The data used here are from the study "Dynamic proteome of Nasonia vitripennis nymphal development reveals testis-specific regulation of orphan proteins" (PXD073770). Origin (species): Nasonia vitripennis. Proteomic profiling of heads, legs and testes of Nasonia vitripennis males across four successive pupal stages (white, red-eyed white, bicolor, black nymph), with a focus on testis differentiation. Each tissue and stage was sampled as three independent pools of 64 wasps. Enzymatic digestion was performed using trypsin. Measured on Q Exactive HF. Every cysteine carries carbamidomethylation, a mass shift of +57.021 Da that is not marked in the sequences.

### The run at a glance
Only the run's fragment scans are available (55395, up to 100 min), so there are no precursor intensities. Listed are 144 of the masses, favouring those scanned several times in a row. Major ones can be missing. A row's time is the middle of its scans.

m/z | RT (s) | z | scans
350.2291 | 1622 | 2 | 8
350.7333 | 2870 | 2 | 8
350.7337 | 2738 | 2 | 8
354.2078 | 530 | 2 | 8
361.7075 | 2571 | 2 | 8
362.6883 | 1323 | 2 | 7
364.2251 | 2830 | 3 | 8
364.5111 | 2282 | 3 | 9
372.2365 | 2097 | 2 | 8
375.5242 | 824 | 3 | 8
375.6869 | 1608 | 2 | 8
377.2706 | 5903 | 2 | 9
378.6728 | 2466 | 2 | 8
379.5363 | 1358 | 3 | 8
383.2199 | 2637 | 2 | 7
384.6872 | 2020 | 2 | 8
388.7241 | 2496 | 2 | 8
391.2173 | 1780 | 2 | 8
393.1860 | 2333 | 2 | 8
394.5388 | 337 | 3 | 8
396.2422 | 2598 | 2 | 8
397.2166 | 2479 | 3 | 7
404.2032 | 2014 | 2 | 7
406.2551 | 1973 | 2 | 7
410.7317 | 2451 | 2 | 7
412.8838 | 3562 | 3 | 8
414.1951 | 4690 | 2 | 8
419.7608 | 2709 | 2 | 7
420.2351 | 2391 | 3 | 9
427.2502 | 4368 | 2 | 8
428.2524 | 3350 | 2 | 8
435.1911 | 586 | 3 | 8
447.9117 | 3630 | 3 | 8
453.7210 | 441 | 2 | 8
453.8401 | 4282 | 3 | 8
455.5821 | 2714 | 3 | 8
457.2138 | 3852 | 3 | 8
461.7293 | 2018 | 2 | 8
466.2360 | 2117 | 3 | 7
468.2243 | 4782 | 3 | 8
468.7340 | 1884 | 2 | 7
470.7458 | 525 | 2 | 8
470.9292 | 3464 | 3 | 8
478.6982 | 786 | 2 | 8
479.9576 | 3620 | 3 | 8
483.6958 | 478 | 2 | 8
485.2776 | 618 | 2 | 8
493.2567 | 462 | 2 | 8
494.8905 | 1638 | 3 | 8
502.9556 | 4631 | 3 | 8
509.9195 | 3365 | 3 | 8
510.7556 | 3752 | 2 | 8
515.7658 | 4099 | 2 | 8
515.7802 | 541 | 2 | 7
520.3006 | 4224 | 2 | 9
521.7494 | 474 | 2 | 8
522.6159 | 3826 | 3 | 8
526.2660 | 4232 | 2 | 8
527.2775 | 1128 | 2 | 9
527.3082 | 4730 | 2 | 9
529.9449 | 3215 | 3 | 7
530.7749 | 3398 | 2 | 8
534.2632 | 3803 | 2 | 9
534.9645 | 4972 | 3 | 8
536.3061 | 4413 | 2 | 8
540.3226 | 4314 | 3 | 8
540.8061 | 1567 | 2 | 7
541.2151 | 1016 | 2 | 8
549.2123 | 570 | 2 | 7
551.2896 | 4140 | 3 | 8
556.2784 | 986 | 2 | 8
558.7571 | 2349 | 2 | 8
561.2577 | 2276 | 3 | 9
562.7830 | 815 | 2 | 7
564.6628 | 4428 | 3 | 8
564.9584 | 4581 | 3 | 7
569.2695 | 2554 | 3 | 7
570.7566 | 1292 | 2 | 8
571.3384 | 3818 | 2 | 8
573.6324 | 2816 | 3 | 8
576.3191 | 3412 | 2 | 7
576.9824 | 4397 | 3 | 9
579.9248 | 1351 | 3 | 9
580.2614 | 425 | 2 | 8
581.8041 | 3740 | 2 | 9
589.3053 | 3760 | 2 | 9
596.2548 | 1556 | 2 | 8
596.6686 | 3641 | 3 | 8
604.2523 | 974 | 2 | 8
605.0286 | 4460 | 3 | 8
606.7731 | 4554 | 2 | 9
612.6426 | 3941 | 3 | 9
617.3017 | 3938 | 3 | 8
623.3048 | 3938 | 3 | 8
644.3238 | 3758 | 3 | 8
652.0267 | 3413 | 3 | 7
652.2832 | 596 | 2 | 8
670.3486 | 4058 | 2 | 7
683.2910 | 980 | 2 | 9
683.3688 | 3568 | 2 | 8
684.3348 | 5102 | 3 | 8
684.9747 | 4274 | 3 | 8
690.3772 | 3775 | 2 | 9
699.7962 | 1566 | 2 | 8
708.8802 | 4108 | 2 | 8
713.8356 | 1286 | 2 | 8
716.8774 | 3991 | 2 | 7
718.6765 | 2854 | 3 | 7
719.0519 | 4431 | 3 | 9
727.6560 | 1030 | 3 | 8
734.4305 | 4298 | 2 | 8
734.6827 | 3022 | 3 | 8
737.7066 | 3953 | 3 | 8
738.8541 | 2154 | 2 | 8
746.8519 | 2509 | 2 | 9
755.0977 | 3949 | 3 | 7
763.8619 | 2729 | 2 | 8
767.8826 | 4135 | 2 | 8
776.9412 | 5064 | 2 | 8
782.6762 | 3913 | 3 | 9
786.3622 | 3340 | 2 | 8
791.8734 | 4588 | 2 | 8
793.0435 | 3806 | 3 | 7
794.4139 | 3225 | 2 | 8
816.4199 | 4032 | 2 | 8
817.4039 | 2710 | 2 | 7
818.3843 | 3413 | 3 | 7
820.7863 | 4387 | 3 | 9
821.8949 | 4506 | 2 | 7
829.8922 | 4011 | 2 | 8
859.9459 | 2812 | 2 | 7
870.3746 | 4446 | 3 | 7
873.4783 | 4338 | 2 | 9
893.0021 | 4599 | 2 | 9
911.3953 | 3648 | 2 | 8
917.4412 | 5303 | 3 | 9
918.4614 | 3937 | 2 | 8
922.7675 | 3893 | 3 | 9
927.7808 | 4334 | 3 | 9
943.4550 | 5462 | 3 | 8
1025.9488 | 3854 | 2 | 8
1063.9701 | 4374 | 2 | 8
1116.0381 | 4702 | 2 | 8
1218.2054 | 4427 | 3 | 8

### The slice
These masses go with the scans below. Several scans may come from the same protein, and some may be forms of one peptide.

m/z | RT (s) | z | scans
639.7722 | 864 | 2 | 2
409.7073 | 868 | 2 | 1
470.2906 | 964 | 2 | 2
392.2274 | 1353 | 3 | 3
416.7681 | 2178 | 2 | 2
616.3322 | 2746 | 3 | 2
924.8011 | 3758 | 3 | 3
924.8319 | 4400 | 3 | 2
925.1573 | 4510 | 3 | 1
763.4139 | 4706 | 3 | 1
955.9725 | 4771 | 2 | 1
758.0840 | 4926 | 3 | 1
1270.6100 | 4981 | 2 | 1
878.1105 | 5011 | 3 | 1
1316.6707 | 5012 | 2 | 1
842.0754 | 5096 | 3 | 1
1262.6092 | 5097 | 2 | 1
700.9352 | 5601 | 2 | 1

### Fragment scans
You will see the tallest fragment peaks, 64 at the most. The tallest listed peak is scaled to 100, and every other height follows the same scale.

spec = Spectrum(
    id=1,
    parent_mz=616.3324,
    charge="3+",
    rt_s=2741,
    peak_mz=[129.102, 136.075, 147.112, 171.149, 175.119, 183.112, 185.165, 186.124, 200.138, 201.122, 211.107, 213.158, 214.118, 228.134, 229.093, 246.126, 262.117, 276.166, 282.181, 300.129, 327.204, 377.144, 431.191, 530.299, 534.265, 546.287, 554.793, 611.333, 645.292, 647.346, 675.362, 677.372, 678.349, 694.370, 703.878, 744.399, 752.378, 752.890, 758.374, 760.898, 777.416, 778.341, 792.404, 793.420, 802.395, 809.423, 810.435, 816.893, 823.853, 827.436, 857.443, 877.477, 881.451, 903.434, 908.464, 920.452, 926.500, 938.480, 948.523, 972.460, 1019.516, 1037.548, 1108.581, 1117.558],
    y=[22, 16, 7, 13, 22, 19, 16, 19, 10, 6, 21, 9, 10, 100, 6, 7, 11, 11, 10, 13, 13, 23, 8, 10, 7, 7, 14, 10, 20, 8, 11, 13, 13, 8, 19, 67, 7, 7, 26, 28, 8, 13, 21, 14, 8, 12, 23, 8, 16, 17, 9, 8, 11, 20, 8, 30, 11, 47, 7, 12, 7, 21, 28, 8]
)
Peak labels:
175.119,y1
534.265,y6
647.346,y7
744.399,y8
881.451,y9
938.480,y10
1037.548,y11
1108.581,y12
554.793,y12^2
611.333,y13^2
675.362,y15^2
703.878,y16^2
760.898,y17^2
228.134,b2
327.204,b3
810.435,b9
793.420,b18^2
920.452,y10-18
546.287,y12-17^2
752.378,y17-17^2
211.107,b2-17
948.523,b11-18
677.372,b15-17^2
200.138,a2
186.124,internal-NV-28
214.118,internal-NV
229.093,internal-NGG
300.129,internal-NGGA
Proposed peptide: LNVNGGAIAVGHPLGASGSR - 0.99
Source protein: Uncharacterized protein (100115937, A0A7M7GG25)
Likely also present: FNDVITSM[Oxidation]YK, charge 2, m/z 617.29; its peaks: y1 147.112, b2 262.117, b3 377.144, y5 645.292, y6 758.374, y7 857.443

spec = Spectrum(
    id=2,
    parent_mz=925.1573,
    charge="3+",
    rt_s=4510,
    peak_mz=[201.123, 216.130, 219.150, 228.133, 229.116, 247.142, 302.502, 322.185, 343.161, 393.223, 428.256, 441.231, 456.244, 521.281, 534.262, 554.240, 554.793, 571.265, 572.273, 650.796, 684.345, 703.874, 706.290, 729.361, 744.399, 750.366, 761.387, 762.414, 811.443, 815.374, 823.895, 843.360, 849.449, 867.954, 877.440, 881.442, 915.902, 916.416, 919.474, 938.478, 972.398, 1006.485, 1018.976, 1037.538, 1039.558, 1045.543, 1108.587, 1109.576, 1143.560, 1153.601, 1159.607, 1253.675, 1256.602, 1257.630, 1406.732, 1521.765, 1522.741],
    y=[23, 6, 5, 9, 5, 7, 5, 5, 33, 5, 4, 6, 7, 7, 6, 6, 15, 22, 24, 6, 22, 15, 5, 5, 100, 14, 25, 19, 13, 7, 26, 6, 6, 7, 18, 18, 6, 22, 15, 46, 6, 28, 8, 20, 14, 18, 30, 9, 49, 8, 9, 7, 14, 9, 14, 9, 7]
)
Against scan 1, the neutral mass is about 926.47 Da heavier. The peaks in common include that scan's y6, y8, y9, y10, y11, y12, y12^2 and y16^2.
Peak labels:
534.262,y6
744.399,y8
881.442,y9
441.231,y9^2
938.478,y10
1037.538,y11
1108.587,y12
554.793,y12^2
1406.732,y16
703.874,y16^2
1521.765,y17
761.387,y17^2
867.954,y19^2
1045.543,y22^2
1159.607,y24^2
229.116,b2
343.161,b3
456.244,b4
571.265,b5
684.345,b6
1039.558,b9
1153.601,b10
554.240,b5-17
201.123,a2
919.474,parent-17^3
228.133,internal-LN
Proposed peptide: DLNLDINKLNVN[Deamidated]GGAIAVGHPLGASGSR - 0.99
Source protein: Uncharacterized protein (100115937, A0A7M7GG25)

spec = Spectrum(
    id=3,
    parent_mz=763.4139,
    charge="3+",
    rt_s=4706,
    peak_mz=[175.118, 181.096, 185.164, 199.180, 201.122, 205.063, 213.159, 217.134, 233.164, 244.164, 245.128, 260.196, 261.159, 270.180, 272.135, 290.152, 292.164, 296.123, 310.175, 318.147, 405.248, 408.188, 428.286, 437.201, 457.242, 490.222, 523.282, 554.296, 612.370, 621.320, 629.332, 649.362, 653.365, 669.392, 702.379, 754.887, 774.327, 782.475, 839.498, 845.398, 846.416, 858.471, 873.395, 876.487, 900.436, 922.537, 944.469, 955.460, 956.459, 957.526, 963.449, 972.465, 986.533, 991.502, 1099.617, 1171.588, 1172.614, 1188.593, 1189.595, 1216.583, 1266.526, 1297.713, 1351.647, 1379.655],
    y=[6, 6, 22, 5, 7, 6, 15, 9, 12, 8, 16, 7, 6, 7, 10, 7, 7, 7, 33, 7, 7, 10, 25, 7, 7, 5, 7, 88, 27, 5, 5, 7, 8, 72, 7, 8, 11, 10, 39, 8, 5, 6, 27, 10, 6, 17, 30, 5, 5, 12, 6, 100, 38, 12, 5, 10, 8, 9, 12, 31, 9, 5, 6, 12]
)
Peak labels:
260.196,y2
428.286,y4
612.370,y6
669.392,y7
782.475,y8
839.498,y9
986.533,y10
1099.617,y11
1297.713,y13
649.362,y13^2
213.159,b2
270.180,b3
621.320,b6
876.487,b9
991.502,b10
922.537,y10-64
702.379,b7-18
858.471,b9-18
1171.588,b12-18
185.164,a2
318.147,internal-IM[Oxidation]G
629.332,internal-PTIM[Oxidation]GI
Proposed peptide: LVGYSTVGVDPTIM[Oxidation]GIGPSPAIK - 0.99
Source protein: Uncharacterized protein (100115937, A0A7M7GG25)

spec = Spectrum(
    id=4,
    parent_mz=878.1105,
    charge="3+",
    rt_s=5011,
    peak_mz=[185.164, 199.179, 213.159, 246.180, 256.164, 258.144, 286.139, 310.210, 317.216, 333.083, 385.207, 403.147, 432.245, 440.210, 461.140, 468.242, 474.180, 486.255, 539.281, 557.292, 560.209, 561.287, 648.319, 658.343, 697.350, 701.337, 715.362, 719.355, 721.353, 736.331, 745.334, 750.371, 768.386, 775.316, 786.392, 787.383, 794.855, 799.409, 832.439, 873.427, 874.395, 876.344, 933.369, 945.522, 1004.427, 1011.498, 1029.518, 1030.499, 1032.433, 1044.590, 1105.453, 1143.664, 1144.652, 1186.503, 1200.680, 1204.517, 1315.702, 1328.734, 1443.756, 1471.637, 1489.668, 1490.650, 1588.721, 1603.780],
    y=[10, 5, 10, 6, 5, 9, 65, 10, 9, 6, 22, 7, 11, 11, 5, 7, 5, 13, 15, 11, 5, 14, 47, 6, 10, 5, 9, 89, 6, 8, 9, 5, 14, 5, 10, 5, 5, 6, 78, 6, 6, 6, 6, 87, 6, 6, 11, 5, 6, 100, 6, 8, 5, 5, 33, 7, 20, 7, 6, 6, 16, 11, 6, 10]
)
Peak labels:
246.180,y2
317.216,y3
432.245,y4
561.287,y5
648.319,y6
719.355,y7
832.439,y8
945.522,y9
1044.590,y10
1143.664,y11
1200.680,y12
1328.734,y14
1443.756,y15
1603.780,y16
286.139,b3
385.207,b4
486.255,b5
557.292,b6
715.362,b8
786.392,b9
873.427,b10
1029.518,b12
1489.668,b17
1588.721,b18
701.337,y7-18
468.242,b5-18
539.281,b6-18
697.350,b8-18
768.386,b9-18
1011.498,b12-18
1471.637,b17-18
258.144,a3
185.164,internal-LV-28
213.159,internal-LV
256.164,internal-GVV
333.083,internal-CDG
403.147,internal-ASED
Proposed peptide: DGLVTAGTASGVCDGAGVVILASEDAVK - 0.99
Source protein: Uncharacterized protein (100115937, A0A7M7GG25)

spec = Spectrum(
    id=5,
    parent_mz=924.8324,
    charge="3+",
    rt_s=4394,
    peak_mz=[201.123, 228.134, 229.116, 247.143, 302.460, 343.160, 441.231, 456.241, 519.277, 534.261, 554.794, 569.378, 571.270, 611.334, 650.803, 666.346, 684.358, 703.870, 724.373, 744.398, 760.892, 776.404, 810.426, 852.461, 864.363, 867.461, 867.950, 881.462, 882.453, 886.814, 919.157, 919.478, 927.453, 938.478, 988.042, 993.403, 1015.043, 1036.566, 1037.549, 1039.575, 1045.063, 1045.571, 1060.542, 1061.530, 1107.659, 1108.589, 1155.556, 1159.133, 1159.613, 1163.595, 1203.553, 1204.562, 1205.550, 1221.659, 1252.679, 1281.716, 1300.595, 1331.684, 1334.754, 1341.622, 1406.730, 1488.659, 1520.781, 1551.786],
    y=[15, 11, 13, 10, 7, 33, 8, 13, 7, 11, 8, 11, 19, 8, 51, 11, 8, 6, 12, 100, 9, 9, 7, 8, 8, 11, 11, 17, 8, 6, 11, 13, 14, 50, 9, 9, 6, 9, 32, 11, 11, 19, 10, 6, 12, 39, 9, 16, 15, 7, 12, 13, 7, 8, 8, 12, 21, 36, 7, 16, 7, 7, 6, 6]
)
Relative to scan 2, the neutral mass is about 0.97 Da lighter. The peaks in common include scan 2's y9, y9^2, y10, y11, y12, y12^2, y16 and y16^2. Shifted by that mass, divided by the ion's charge: scan 2's y17 to 1520.781, y17^2 to 760.892, y19^2 to 867.461, y22^2 to 1045.063, y24^2 to 1159.133.
Peak labels:
534.261,y6
744.398,y8
881.462,y9
441.231,y9^2
938.478,y10
1037.549,y11
519.277,y11^2
1108.589,y12
554.794,y12^2
1221.659,y13
611.334,y13^2
1406.730,y16
703.870,y16^2
1520.781,y17
760.892,y17^2
810.426,y18^2
867.461,y19^2
988.042,y21^2
1045.063,y22^2
1159.133,y24^2
229.116,b2
343.160,b3
456.241,b4
571.270,b5
684.358,b6
1039.575,b9
1252.679,b11
1551.786,b15
776.404,b15^2
1015.043,b20^2
1036.566,y22-17^2
666.346,b6-18
201.123,a2
919.157,parent-17^3
228.134,internal-LN
1045.571,y22^2 iso1
Proposed peptide: DLNLDINKLNVNGGAIAVGHPLGASGSR - 0.99
Source protein: Uncharacterized protein (100115937, A0A7M7GG25)

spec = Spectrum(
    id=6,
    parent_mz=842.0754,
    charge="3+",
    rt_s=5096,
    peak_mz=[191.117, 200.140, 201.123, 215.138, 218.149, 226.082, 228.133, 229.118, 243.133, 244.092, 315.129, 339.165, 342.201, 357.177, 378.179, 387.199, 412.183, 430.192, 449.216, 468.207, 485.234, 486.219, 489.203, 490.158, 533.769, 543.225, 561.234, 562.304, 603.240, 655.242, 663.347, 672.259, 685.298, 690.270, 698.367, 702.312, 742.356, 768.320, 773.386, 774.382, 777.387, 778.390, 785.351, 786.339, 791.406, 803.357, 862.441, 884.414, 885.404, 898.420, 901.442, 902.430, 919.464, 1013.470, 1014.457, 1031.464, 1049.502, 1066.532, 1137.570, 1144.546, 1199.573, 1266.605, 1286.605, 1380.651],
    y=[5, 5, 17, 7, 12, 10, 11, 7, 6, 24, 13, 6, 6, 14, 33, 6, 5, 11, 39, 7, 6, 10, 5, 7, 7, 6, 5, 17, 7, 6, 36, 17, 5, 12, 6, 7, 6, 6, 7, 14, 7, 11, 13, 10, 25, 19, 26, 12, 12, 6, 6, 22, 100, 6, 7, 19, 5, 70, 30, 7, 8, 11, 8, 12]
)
Peak labels:
218.149,y2
378.179,y3
449.216,y4
562.304,y5
663.347,y6
791.406,y7
862.441,y8
919.464,y9
1066.532,y10
533.769,y10^2
1137.570,y11
1266.605,y12
1380.651,y13
201.123,b2
430.192,b4
561.234,b5
690.270,b6
803.357,b7
902.430,b8
1031.464,b9
1144.546,b10
200.140,y2-18
774.382,y7-17
387.199,y7-18^2
1049.502,y10-17
412.183,b4-18
543.225,b5-18
672.259,b6-18
785.351,b7-18
884.414,b8-18
885.404,b8-17
215.138,internal-TL
226.082,internal-NE-18
228.133,internal-LN
229.118,internal-VE
243.133,internal-EL
244.092,internal-NE
315.129,internal-NEA
339.165,internal-EIN-18
342.201,internal-ELV
357.177,internal-EIN
486.219,internal-EINE
489.203,internal-DMEL
490.158,internal-NDME
Proposed peptide: SLNDMELVEINEAFGAQTLACAK - 0.99
Source protein: Uncharacterized protein (100115937, A0A7M7GG25)

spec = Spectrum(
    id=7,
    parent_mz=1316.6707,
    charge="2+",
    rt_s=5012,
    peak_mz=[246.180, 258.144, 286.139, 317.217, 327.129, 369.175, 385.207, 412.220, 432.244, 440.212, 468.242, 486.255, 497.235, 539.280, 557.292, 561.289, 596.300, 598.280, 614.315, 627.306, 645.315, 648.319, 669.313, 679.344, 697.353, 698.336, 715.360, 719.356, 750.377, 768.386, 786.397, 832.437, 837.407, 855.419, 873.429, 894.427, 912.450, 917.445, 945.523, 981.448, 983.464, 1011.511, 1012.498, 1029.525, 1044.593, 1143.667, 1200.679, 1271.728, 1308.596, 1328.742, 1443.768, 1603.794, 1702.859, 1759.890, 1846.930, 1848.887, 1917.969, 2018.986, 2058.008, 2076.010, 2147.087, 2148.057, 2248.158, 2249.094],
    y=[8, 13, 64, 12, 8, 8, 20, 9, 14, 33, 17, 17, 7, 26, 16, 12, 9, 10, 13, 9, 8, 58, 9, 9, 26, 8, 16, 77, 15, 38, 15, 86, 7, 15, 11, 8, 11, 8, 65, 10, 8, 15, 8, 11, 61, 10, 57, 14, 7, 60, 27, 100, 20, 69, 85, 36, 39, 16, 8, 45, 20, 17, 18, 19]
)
The same neutral mass as scan 4, in a different charge state and at about the same time. The peaks in common include that scan's y8, y9, y10, y11, y12, y14, y15 and y16.
Peak labels:
246.180,y2
317.217,y3
432.244,y4
561.289,y5
648.319,y6
719.356,y7
832.437,y8
945.523,y9
1044.593,y10
1143.667,y11
1200.679,y12
1271.728,y13
1328.742,y14
1443.768,y15
1603.794,y16
1702.859,y17
1759.890,y18
1846.930,y19
1917.969,y20
2018.986,y21
2076.010,y22
286.139,b3
385.207,b4
486.255,b5
557.292,b6
614.315,b7
715.360,b8
786.397,b9
873.429,b10
1029.525,b12
2058.008,y22-18
468.242,b5-18
539.280,b6-18
596.300,b7-18
697.353,b8-18
768.386,b9-18
855.419,b10-18
912.450,b11-18
1011.511,b12-18
258.144,a3
Proposed peptide: DGLVTAGTASGVCDGAGVVILASEDAVK - 0.90
Source protein: Uncharacterized protein (100115937, A0A7M7GG25)

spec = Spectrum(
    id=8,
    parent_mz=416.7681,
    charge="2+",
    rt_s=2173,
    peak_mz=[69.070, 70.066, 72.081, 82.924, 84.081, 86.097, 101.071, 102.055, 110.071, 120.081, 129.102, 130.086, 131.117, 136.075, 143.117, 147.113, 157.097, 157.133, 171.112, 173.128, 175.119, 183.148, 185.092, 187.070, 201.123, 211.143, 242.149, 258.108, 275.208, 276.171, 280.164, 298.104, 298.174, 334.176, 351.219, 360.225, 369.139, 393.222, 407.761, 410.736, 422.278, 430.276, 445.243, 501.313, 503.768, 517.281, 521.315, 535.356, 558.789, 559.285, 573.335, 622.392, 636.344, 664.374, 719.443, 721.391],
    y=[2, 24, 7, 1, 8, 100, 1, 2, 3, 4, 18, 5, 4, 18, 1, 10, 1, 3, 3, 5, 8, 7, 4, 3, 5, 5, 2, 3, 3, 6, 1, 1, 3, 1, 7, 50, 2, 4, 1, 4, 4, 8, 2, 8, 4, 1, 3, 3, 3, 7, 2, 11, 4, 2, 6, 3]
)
Peak labels:
147.113,y1
275.208,y2
422.278,y3
535.356,y4
622.392,y5
719.443,y6
360.225,y6^2
211.143,b2
298.174,b3
129.102,y1-18
130.086,y1-17
351.219,y6-18^2
280.164,b3-18
183.148,a2
407.761,parent-18^2
157.097,internal-PS-28
173.128,internal-SI-28
185.092,internal-PS
201.123,internal-SI
276.171,internal-FK
445.243,internal-PSIF
573.335,internal-PSIFK
70.066,immonium P
84.081,immonium K-17
86.097,immonium L/I
120.081,immonium F
Proposed peptide: LPSIFKK - 0.99
Source protein: Uncharacterized protein (100115937, A0A7M7GG25)

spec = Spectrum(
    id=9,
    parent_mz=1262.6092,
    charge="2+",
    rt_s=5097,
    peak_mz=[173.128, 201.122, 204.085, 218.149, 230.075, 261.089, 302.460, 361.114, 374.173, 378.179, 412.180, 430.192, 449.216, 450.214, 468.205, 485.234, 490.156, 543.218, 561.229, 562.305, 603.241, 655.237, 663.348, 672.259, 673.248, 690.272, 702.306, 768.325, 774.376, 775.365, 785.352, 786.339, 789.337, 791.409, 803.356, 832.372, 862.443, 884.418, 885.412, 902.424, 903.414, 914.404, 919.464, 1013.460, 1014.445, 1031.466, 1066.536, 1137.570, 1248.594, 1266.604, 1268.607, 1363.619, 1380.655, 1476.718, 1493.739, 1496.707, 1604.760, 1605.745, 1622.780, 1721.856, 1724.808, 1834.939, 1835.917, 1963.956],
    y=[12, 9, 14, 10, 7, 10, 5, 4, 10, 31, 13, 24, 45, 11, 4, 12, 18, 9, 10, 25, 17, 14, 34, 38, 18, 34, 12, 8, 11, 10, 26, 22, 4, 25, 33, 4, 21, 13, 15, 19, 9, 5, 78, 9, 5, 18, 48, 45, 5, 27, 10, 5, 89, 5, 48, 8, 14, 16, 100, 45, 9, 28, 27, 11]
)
Same neutral mass as scan 6, at another charge and at about the same time. Recurring here: scan 6's y6, y7, y8, y9, y10, y11, y12 and y13.
Peak labels:
218.149,y2
378.179,y3
449.216,y4
562.305,y5
663.348,y6
791.409,y7
862.443,y8
919.464,y9
1066.536,y10
1137.570,y11
1266.604,y12
1380.655,y13
1493.739,y14
1622.780,y15
1721.856,y16
1834.939,y17
1963.956,y18
201.122,b2
430.192,b4
561.229,b5
690.272,b6
803.356,b7
902.424,b8
1031.466,b9
1605.745,b14
774.376,y7-17
1248.594,y12-18
1363.619,y13-17
1476.718,y14-17
1604.760,y15-18
412.180,b4-18
543.218,b5-18
672.259,b6-18
673.248,b6-17
785.352,b7-18
786.339,b7-17
884.418,b8-18
885.412,b8-17
1013.460,b9-18
1014.445,b9-17
173.128,a2
775.365,a7
230.075,internal-ND
261.089,internal-ME
361.114,internal-NDM
374.173,internal-MEL
490.156,internal-NDME
Proposed peptide: SLNDMELVEINEAFGAQTLACAK - 0.99
Source protein: Uncharacterized protein (100115937, A0A7M7GG25)

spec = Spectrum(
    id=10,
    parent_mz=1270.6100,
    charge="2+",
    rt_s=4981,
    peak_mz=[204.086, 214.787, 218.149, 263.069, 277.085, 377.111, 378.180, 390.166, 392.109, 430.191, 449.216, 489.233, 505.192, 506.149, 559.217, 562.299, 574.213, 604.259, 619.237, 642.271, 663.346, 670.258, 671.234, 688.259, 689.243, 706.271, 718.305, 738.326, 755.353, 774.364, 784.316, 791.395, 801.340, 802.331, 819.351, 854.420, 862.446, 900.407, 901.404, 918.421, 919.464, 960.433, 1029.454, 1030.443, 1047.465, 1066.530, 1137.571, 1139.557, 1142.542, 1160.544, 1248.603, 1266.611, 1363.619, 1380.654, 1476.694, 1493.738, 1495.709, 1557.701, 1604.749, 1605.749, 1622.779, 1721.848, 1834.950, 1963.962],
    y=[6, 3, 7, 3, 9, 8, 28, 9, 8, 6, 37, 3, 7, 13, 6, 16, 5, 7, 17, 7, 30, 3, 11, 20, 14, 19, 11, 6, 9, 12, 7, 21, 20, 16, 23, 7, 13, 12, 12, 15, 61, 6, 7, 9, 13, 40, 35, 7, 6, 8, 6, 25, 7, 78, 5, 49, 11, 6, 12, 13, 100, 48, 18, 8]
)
Relative to scan 6, the neutral mass is about 16.00 Da heavier. Shared peaks include that scan's y5, y6, y8, y9, y10, y11, y12 and y13. Moved by the same mass: scan 6's b6 to 706.271, b7 to 819.351, b8 to 918.421, b9 to 1047.465, b10 to 1160.544.
Peak labels:
218.149,y2
378.180,y3
449.216,y4
562.299,y5
663.346,y6
862.446,y8
919.464,y9
1066.530,y10
1137.571,y11
1266.611,y12
1380.654,y13
1493.738,y14
1622.779,y15
1721.848,y16
1963.962,y18
430.191,b4
706.271,b6
819.351,b7
918.421,b8
1047.465,b9
1160.544,b10
1248.603,y12-18
1363.619,y13-17
1605.749,y15-17
559.217,b5-18
642.271,b6-64
688.259,b6-18
689.243,b6-17
755.353,b7-64
801.340,b7-18
802.331,b7-17
854.420,b8-64
900.407,b8-18
1029.454,b9-18
1030.443,b9-17
1142.542,b10-18
263.069,internal-DM[Oxidation]
277.085,internal-M[Oxidation]E
377.111,internal-NDM[Oxidation]
390.166,internal-M[Oxidation]EL
392.109,internal-DM[Oxidation]E
489.233,internal-M[Oxidation]ELV
505.192,internal-DM[Oxidation]EL
901.404,b8-18 iso1
Proposed peptide: SLNDM[Oxidation]ELVEINEAFGAQTLACAK - 0.99
Source protein: Uncharacterized protein (100115937, A0A7M7GG25)

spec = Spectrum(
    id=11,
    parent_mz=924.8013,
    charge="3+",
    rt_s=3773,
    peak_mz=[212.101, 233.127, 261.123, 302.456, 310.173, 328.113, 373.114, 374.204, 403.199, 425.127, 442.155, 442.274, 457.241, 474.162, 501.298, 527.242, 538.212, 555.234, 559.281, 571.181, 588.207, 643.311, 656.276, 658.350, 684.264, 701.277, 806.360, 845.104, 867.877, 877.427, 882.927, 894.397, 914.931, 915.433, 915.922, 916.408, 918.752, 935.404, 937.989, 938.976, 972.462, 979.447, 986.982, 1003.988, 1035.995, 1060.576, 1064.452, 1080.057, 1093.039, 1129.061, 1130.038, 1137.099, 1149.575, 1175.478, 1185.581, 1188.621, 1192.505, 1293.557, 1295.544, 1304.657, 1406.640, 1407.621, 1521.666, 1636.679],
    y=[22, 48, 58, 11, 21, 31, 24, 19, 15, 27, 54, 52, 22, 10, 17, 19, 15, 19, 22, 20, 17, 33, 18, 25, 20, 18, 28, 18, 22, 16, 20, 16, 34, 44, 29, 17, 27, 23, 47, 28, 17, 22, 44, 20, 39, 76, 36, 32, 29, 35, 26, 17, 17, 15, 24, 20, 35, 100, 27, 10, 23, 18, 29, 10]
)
Peak labels: none
Proposed peptide: unassigned
A peptide near this m/z would explain some peaks: NPDDITQEEYGEFYK, charge 2, m/z 924.40; its peaks: b2 212.101, b4 442.155, y3 457.241, y5 643.311, y8 1064.452, y10 1293.557, y11 1406.640, y12 1521.666

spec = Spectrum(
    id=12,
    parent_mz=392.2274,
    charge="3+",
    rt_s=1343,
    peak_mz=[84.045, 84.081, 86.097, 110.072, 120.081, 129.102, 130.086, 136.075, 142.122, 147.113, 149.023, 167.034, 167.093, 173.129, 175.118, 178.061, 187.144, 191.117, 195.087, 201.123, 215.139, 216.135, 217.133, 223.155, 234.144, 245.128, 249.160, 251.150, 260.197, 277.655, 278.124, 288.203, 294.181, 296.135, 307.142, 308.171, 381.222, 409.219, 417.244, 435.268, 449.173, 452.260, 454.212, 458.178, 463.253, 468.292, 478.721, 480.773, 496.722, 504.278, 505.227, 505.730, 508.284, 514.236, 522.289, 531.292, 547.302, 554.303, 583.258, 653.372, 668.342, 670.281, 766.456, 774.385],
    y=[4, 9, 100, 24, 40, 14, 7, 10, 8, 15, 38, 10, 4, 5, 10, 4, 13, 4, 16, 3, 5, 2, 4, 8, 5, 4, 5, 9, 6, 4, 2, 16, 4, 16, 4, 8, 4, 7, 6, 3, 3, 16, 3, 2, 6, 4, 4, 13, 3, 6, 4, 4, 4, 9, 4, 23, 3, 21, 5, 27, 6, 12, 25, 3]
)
Peak labels:
175.118,y1
288.203,y2
417.244,y3
554.303,y4
277.655,y4^2
653.372,y5
766.456,y6
452.260,y7^2
480.773,y8^2
531.292,y9^2
215.139,b2
409.219,b4
522.289,y9-18^2
187.144,a2
381.222,a4
167.093,internal-GH-28
195.087,internal-GH
223.155,internal-HL-28
251.150,internal-HL
278.124,internal-TGH-18
296.135,internal-TGH
308.171,internal-GHL
84.045,immonium E-18
86.097,immonium L/I
110.072,immonium H
Proposed peptide: ITGHLVHELR - 0.99
Source protein: Uncharacterized protein (100115937, A0A7M7GG25)

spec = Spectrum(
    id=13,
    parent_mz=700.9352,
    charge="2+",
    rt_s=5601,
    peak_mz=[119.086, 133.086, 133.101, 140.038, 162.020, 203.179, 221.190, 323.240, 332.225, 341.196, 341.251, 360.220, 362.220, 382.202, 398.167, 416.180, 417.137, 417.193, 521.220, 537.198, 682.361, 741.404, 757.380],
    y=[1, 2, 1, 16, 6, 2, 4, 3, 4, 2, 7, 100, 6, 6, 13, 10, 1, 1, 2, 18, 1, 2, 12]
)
Peak labels: none
Proposed peptide: no peptide assigned

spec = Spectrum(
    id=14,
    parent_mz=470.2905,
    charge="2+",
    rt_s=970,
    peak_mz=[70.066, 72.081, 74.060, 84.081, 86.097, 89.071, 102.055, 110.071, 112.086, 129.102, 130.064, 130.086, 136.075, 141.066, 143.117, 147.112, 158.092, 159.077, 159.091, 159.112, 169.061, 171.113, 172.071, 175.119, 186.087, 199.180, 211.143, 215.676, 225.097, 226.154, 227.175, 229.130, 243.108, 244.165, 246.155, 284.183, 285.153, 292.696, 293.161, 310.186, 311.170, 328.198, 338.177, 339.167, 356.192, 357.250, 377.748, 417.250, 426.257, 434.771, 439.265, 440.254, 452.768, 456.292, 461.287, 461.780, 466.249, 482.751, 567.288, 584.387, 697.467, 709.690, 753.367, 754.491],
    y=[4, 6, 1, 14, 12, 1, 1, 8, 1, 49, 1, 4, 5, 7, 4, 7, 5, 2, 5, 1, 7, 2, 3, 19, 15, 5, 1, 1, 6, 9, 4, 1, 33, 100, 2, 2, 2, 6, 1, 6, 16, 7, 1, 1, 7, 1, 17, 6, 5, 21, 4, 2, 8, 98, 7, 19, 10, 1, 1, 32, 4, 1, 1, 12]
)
Peak labels:
175.119,y1
246.155,y2
456.292,y4
584.387,y5
292.696,y5^2
697.467,y6
754.491,y7
377.748,y7^2
434.771,y8^2
186.087,b2
243.108,b3
356.192,b4
229.130,y2-17
439.265,y4-17
284.183,y5-17^2
426.257,y8-17^2
169.061,b2-17
225.097,b3-18
338.177,b4-18
339.167,b4-17
158.092,a2
328.198,a4
461.287,parent-18^2
461.780,parent-17^2
143.117,internal-GL-28
171.113,internal-GL
172.071,internal-NG
211.143,internal-PI
226.154,internal-KP
285.153,internal-NGL
70.066,immonium P
84.081,immonium K-17
86.097,immonium L/I
112.086,immonium R-17
Proposed peptide: ANGLKPIAR - 0.99
Source protein: Uncharacterized protein (100115937, A0A7M7GG25)

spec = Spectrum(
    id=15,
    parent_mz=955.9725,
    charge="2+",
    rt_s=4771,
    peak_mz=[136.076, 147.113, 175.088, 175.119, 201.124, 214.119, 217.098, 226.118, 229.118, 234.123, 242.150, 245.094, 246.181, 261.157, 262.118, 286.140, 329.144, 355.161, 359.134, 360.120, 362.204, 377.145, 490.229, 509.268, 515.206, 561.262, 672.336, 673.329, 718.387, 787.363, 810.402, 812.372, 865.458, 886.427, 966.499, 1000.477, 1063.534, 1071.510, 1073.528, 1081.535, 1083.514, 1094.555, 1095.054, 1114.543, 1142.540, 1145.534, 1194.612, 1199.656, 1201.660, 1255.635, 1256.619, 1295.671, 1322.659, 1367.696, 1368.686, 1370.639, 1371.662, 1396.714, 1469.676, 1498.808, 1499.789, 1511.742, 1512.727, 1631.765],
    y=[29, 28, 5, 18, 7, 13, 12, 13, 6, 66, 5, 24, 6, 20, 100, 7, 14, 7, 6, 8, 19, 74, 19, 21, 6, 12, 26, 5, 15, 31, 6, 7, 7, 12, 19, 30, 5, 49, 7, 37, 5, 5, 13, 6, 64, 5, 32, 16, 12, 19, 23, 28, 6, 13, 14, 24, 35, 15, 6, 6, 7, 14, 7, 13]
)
Peak labels:
147.113,y1
246.181,y2
718.387,y6
865.458,y7
966.499,y8
1081.535,y9
1194.612,y10
1295.671,y11
1396.714,y12
1511.742,y13
286.140,b3
515.206,b5
1063.534,y9-18
812.372,b8-18
Proposed peptide: ADVNDTTLDTFCQALVK - 0.90
Source protein: Protein-serine/threonine kinase (100122108, A0A7M7GDV0)

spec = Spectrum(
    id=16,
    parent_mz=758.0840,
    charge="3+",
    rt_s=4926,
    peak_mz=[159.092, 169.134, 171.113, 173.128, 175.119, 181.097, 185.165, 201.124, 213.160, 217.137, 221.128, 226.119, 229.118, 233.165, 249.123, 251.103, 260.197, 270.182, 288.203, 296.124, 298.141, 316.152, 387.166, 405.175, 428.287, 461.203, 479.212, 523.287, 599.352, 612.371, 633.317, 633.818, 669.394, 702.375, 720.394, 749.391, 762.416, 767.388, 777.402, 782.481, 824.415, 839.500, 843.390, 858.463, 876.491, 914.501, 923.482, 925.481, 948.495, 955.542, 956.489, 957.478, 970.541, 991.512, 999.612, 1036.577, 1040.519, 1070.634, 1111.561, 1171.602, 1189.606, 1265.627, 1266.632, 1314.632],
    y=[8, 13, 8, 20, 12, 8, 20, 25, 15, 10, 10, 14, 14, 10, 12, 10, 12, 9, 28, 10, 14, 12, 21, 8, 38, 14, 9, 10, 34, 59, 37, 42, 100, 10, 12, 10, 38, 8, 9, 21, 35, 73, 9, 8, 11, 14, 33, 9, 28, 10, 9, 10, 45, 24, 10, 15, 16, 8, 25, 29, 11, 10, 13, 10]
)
Compared with scan 3, the neutral mass is about 15.99 Da lighter. Shared peaks include scan 3's b9, b10, y2, y4, y6, y7, y8 and y9. Shifted by that mass: scan 3's y10 to 970.541.
Peak labels:
260.197,y2
428.287,y4
612.371,y6
669.394,y7
782.481,y8
839.500,y9
970.541,y10
213.160,b2
270.182,b3
720.394,b7
876.491,b9
991.512,b10
1189.606,b12
1171.602,b12-18
185.165,a2
171.113,internal-GI
173.128,internal-TV-28
201.124,internal-TV
251.103,internal-YS
Proposed peptide: LVGYSTVGVDPTIMGIGPSPAIK - 0.99
Source protein: Uncharacterized protein (100115937, A0A7M7GG25)

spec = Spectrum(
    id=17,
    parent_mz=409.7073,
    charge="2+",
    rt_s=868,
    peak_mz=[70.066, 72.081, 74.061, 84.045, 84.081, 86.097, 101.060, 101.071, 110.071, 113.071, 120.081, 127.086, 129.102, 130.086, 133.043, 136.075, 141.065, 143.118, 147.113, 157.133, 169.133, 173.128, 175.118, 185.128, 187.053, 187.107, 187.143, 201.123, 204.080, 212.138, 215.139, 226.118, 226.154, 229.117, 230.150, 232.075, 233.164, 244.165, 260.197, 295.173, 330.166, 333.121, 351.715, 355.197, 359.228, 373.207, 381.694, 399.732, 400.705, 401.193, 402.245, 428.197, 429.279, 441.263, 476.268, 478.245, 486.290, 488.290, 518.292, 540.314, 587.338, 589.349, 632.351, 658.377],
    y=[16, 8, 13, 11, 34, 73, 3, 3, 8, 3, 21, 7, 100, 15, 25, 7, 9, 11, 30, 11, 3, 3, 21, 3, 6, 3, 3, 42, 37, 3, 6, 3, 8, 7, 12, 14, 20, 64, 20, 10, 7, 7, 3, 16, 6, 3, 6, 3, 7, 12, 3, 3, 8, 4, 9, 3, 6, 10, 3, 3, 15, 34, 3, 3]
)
Peak labels:
147.113,y1
244.165,y2
373.207,y3
486.290,y4
587.338,y5
658.377,y6
232.075,b2
333.121,b3
129.102,y1-18
130.086,y1-17
226.154,y2-18
355.197,y3-18
428.197,b4-18
133.043,a1
204.080,a2
400.705,parent-18^2
401.193,parent-17^2
70.066,immonium P
74.061,immonium T
84.045,immonium E-18
84.081,immonium K-17
86.097,immonium L/I
Proposed peptide: CATIEPK - 0.99
Source protein: Single domain-containing protein (100113619, A0A7M7G4M6)

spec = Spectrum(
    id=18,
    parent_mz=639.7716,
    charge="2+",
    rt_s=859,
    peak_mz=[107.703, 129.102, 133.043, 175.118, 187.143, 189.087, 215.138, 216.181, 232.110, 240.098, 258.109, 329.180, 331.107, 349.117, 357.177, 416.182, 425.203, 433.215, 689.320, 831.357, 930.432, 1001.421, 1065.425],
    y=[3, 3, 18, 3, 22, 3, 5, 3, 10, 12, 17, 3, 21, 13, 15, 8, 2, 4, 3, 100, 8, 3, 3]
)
Peak labels:
175.118,y1
433.215,y4
831.357,y8
416.182,y8^2
930.432,y9
189.087,b2
349.117,b3
331.107,b3-18
133.043,immonium C(cam)
Proposed peptide: STCVPADDNSGR - 0.90
Source protein: Single domain-containing protein (100113619, A0A7M7G4M6)

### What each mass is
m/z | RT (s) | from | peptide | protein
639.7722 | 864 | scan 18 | STCVPADDNSGR | Single domain-containing protein (A0A7M7G4M6)
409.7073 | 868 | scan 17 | CATIEPK | Single domain-containing protein (A0A7M7G4M6)
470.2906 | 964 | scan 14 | ANGLKPIAR | Uncharacterized protein (A0A7M7GG25)
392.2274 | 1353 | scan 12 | ITGHLVHELR | Uncharacterized protein (A0A7M7GG25)
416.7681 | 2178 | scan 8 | LPSIFKK | Uncharacterized protein (A0A7M7GG25)
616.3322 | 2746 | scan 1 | LNVNGGAIAVGHPLGASGSR | Uncharacterized protein (A0A7M7GG25)
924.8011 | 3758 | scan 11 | unknown | -
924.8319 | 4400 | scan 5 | DLNLDINKLNVNGGAIAVGHPLGASGSR | Uncharacterized protein (A0A7M7GG25)
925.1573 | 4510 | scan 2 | DLNLDINKLNVN[Deamidated]GGAIAVGHPLGASGSR | Uncharacterized protein (A0A7M7GG25)
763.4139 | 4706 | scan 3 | LVGYSTVGVDPTIM[Oxidation]GIGPSPAIK | Uncharacterized protein (A0A7M7GG25)
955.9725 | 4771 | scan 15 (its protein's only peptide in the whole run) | ADVNDTTLDTFCQALVK | Protein-serine/threonine kinase (A0A7M7GDV0) (rests on one peptide)
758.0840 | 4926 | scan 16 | LVGYSTVGVDPTIMGIGPSPAIK | Uncharacterized protein (A0A7M7GG25)
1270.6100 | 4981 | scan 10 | SLNDM[Oxidation]ELVEINEAFGAQTLACAK | Uncharacterized protein (A0A7M7GG25)
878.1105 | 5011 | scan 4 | DGLVTAGTASGVCDGAGVVILASEDAVK | Uncharacterized protein (A0A7M7GG25)
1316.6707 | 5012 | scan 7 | DGLVTAGTASGVCDGAGVVILASEDAVK | Uncharacterized protein (A0A7M7GG25)
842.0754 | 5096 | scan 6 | SLNDMELVEINEAFGAQTLACAK | Uncharacterized protein (A0A7M7GG25)
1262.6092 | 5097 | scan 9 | SLNDMELVEINEAFGAQTLACAK | Uncharacterized protein (A0A7M7GG25)
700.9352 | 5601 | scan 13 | unknown | -

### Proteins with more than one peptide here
- Scans 1, 2, 3, 4, 5, 6, 7, 8, 9, 10, 12, 14 and 16: 8 peptides of Uncharacterized protein (100115937, A0A7M7GG25). These scans cover residues 237-303 and 312-372 of its 399 residues.
- Scans 17 and 18: 2 peptides of Single domain-containing protein (100113619, A0A7M7G4M6). These scans cover residues 54-60 and 72-83 of its 158 residues.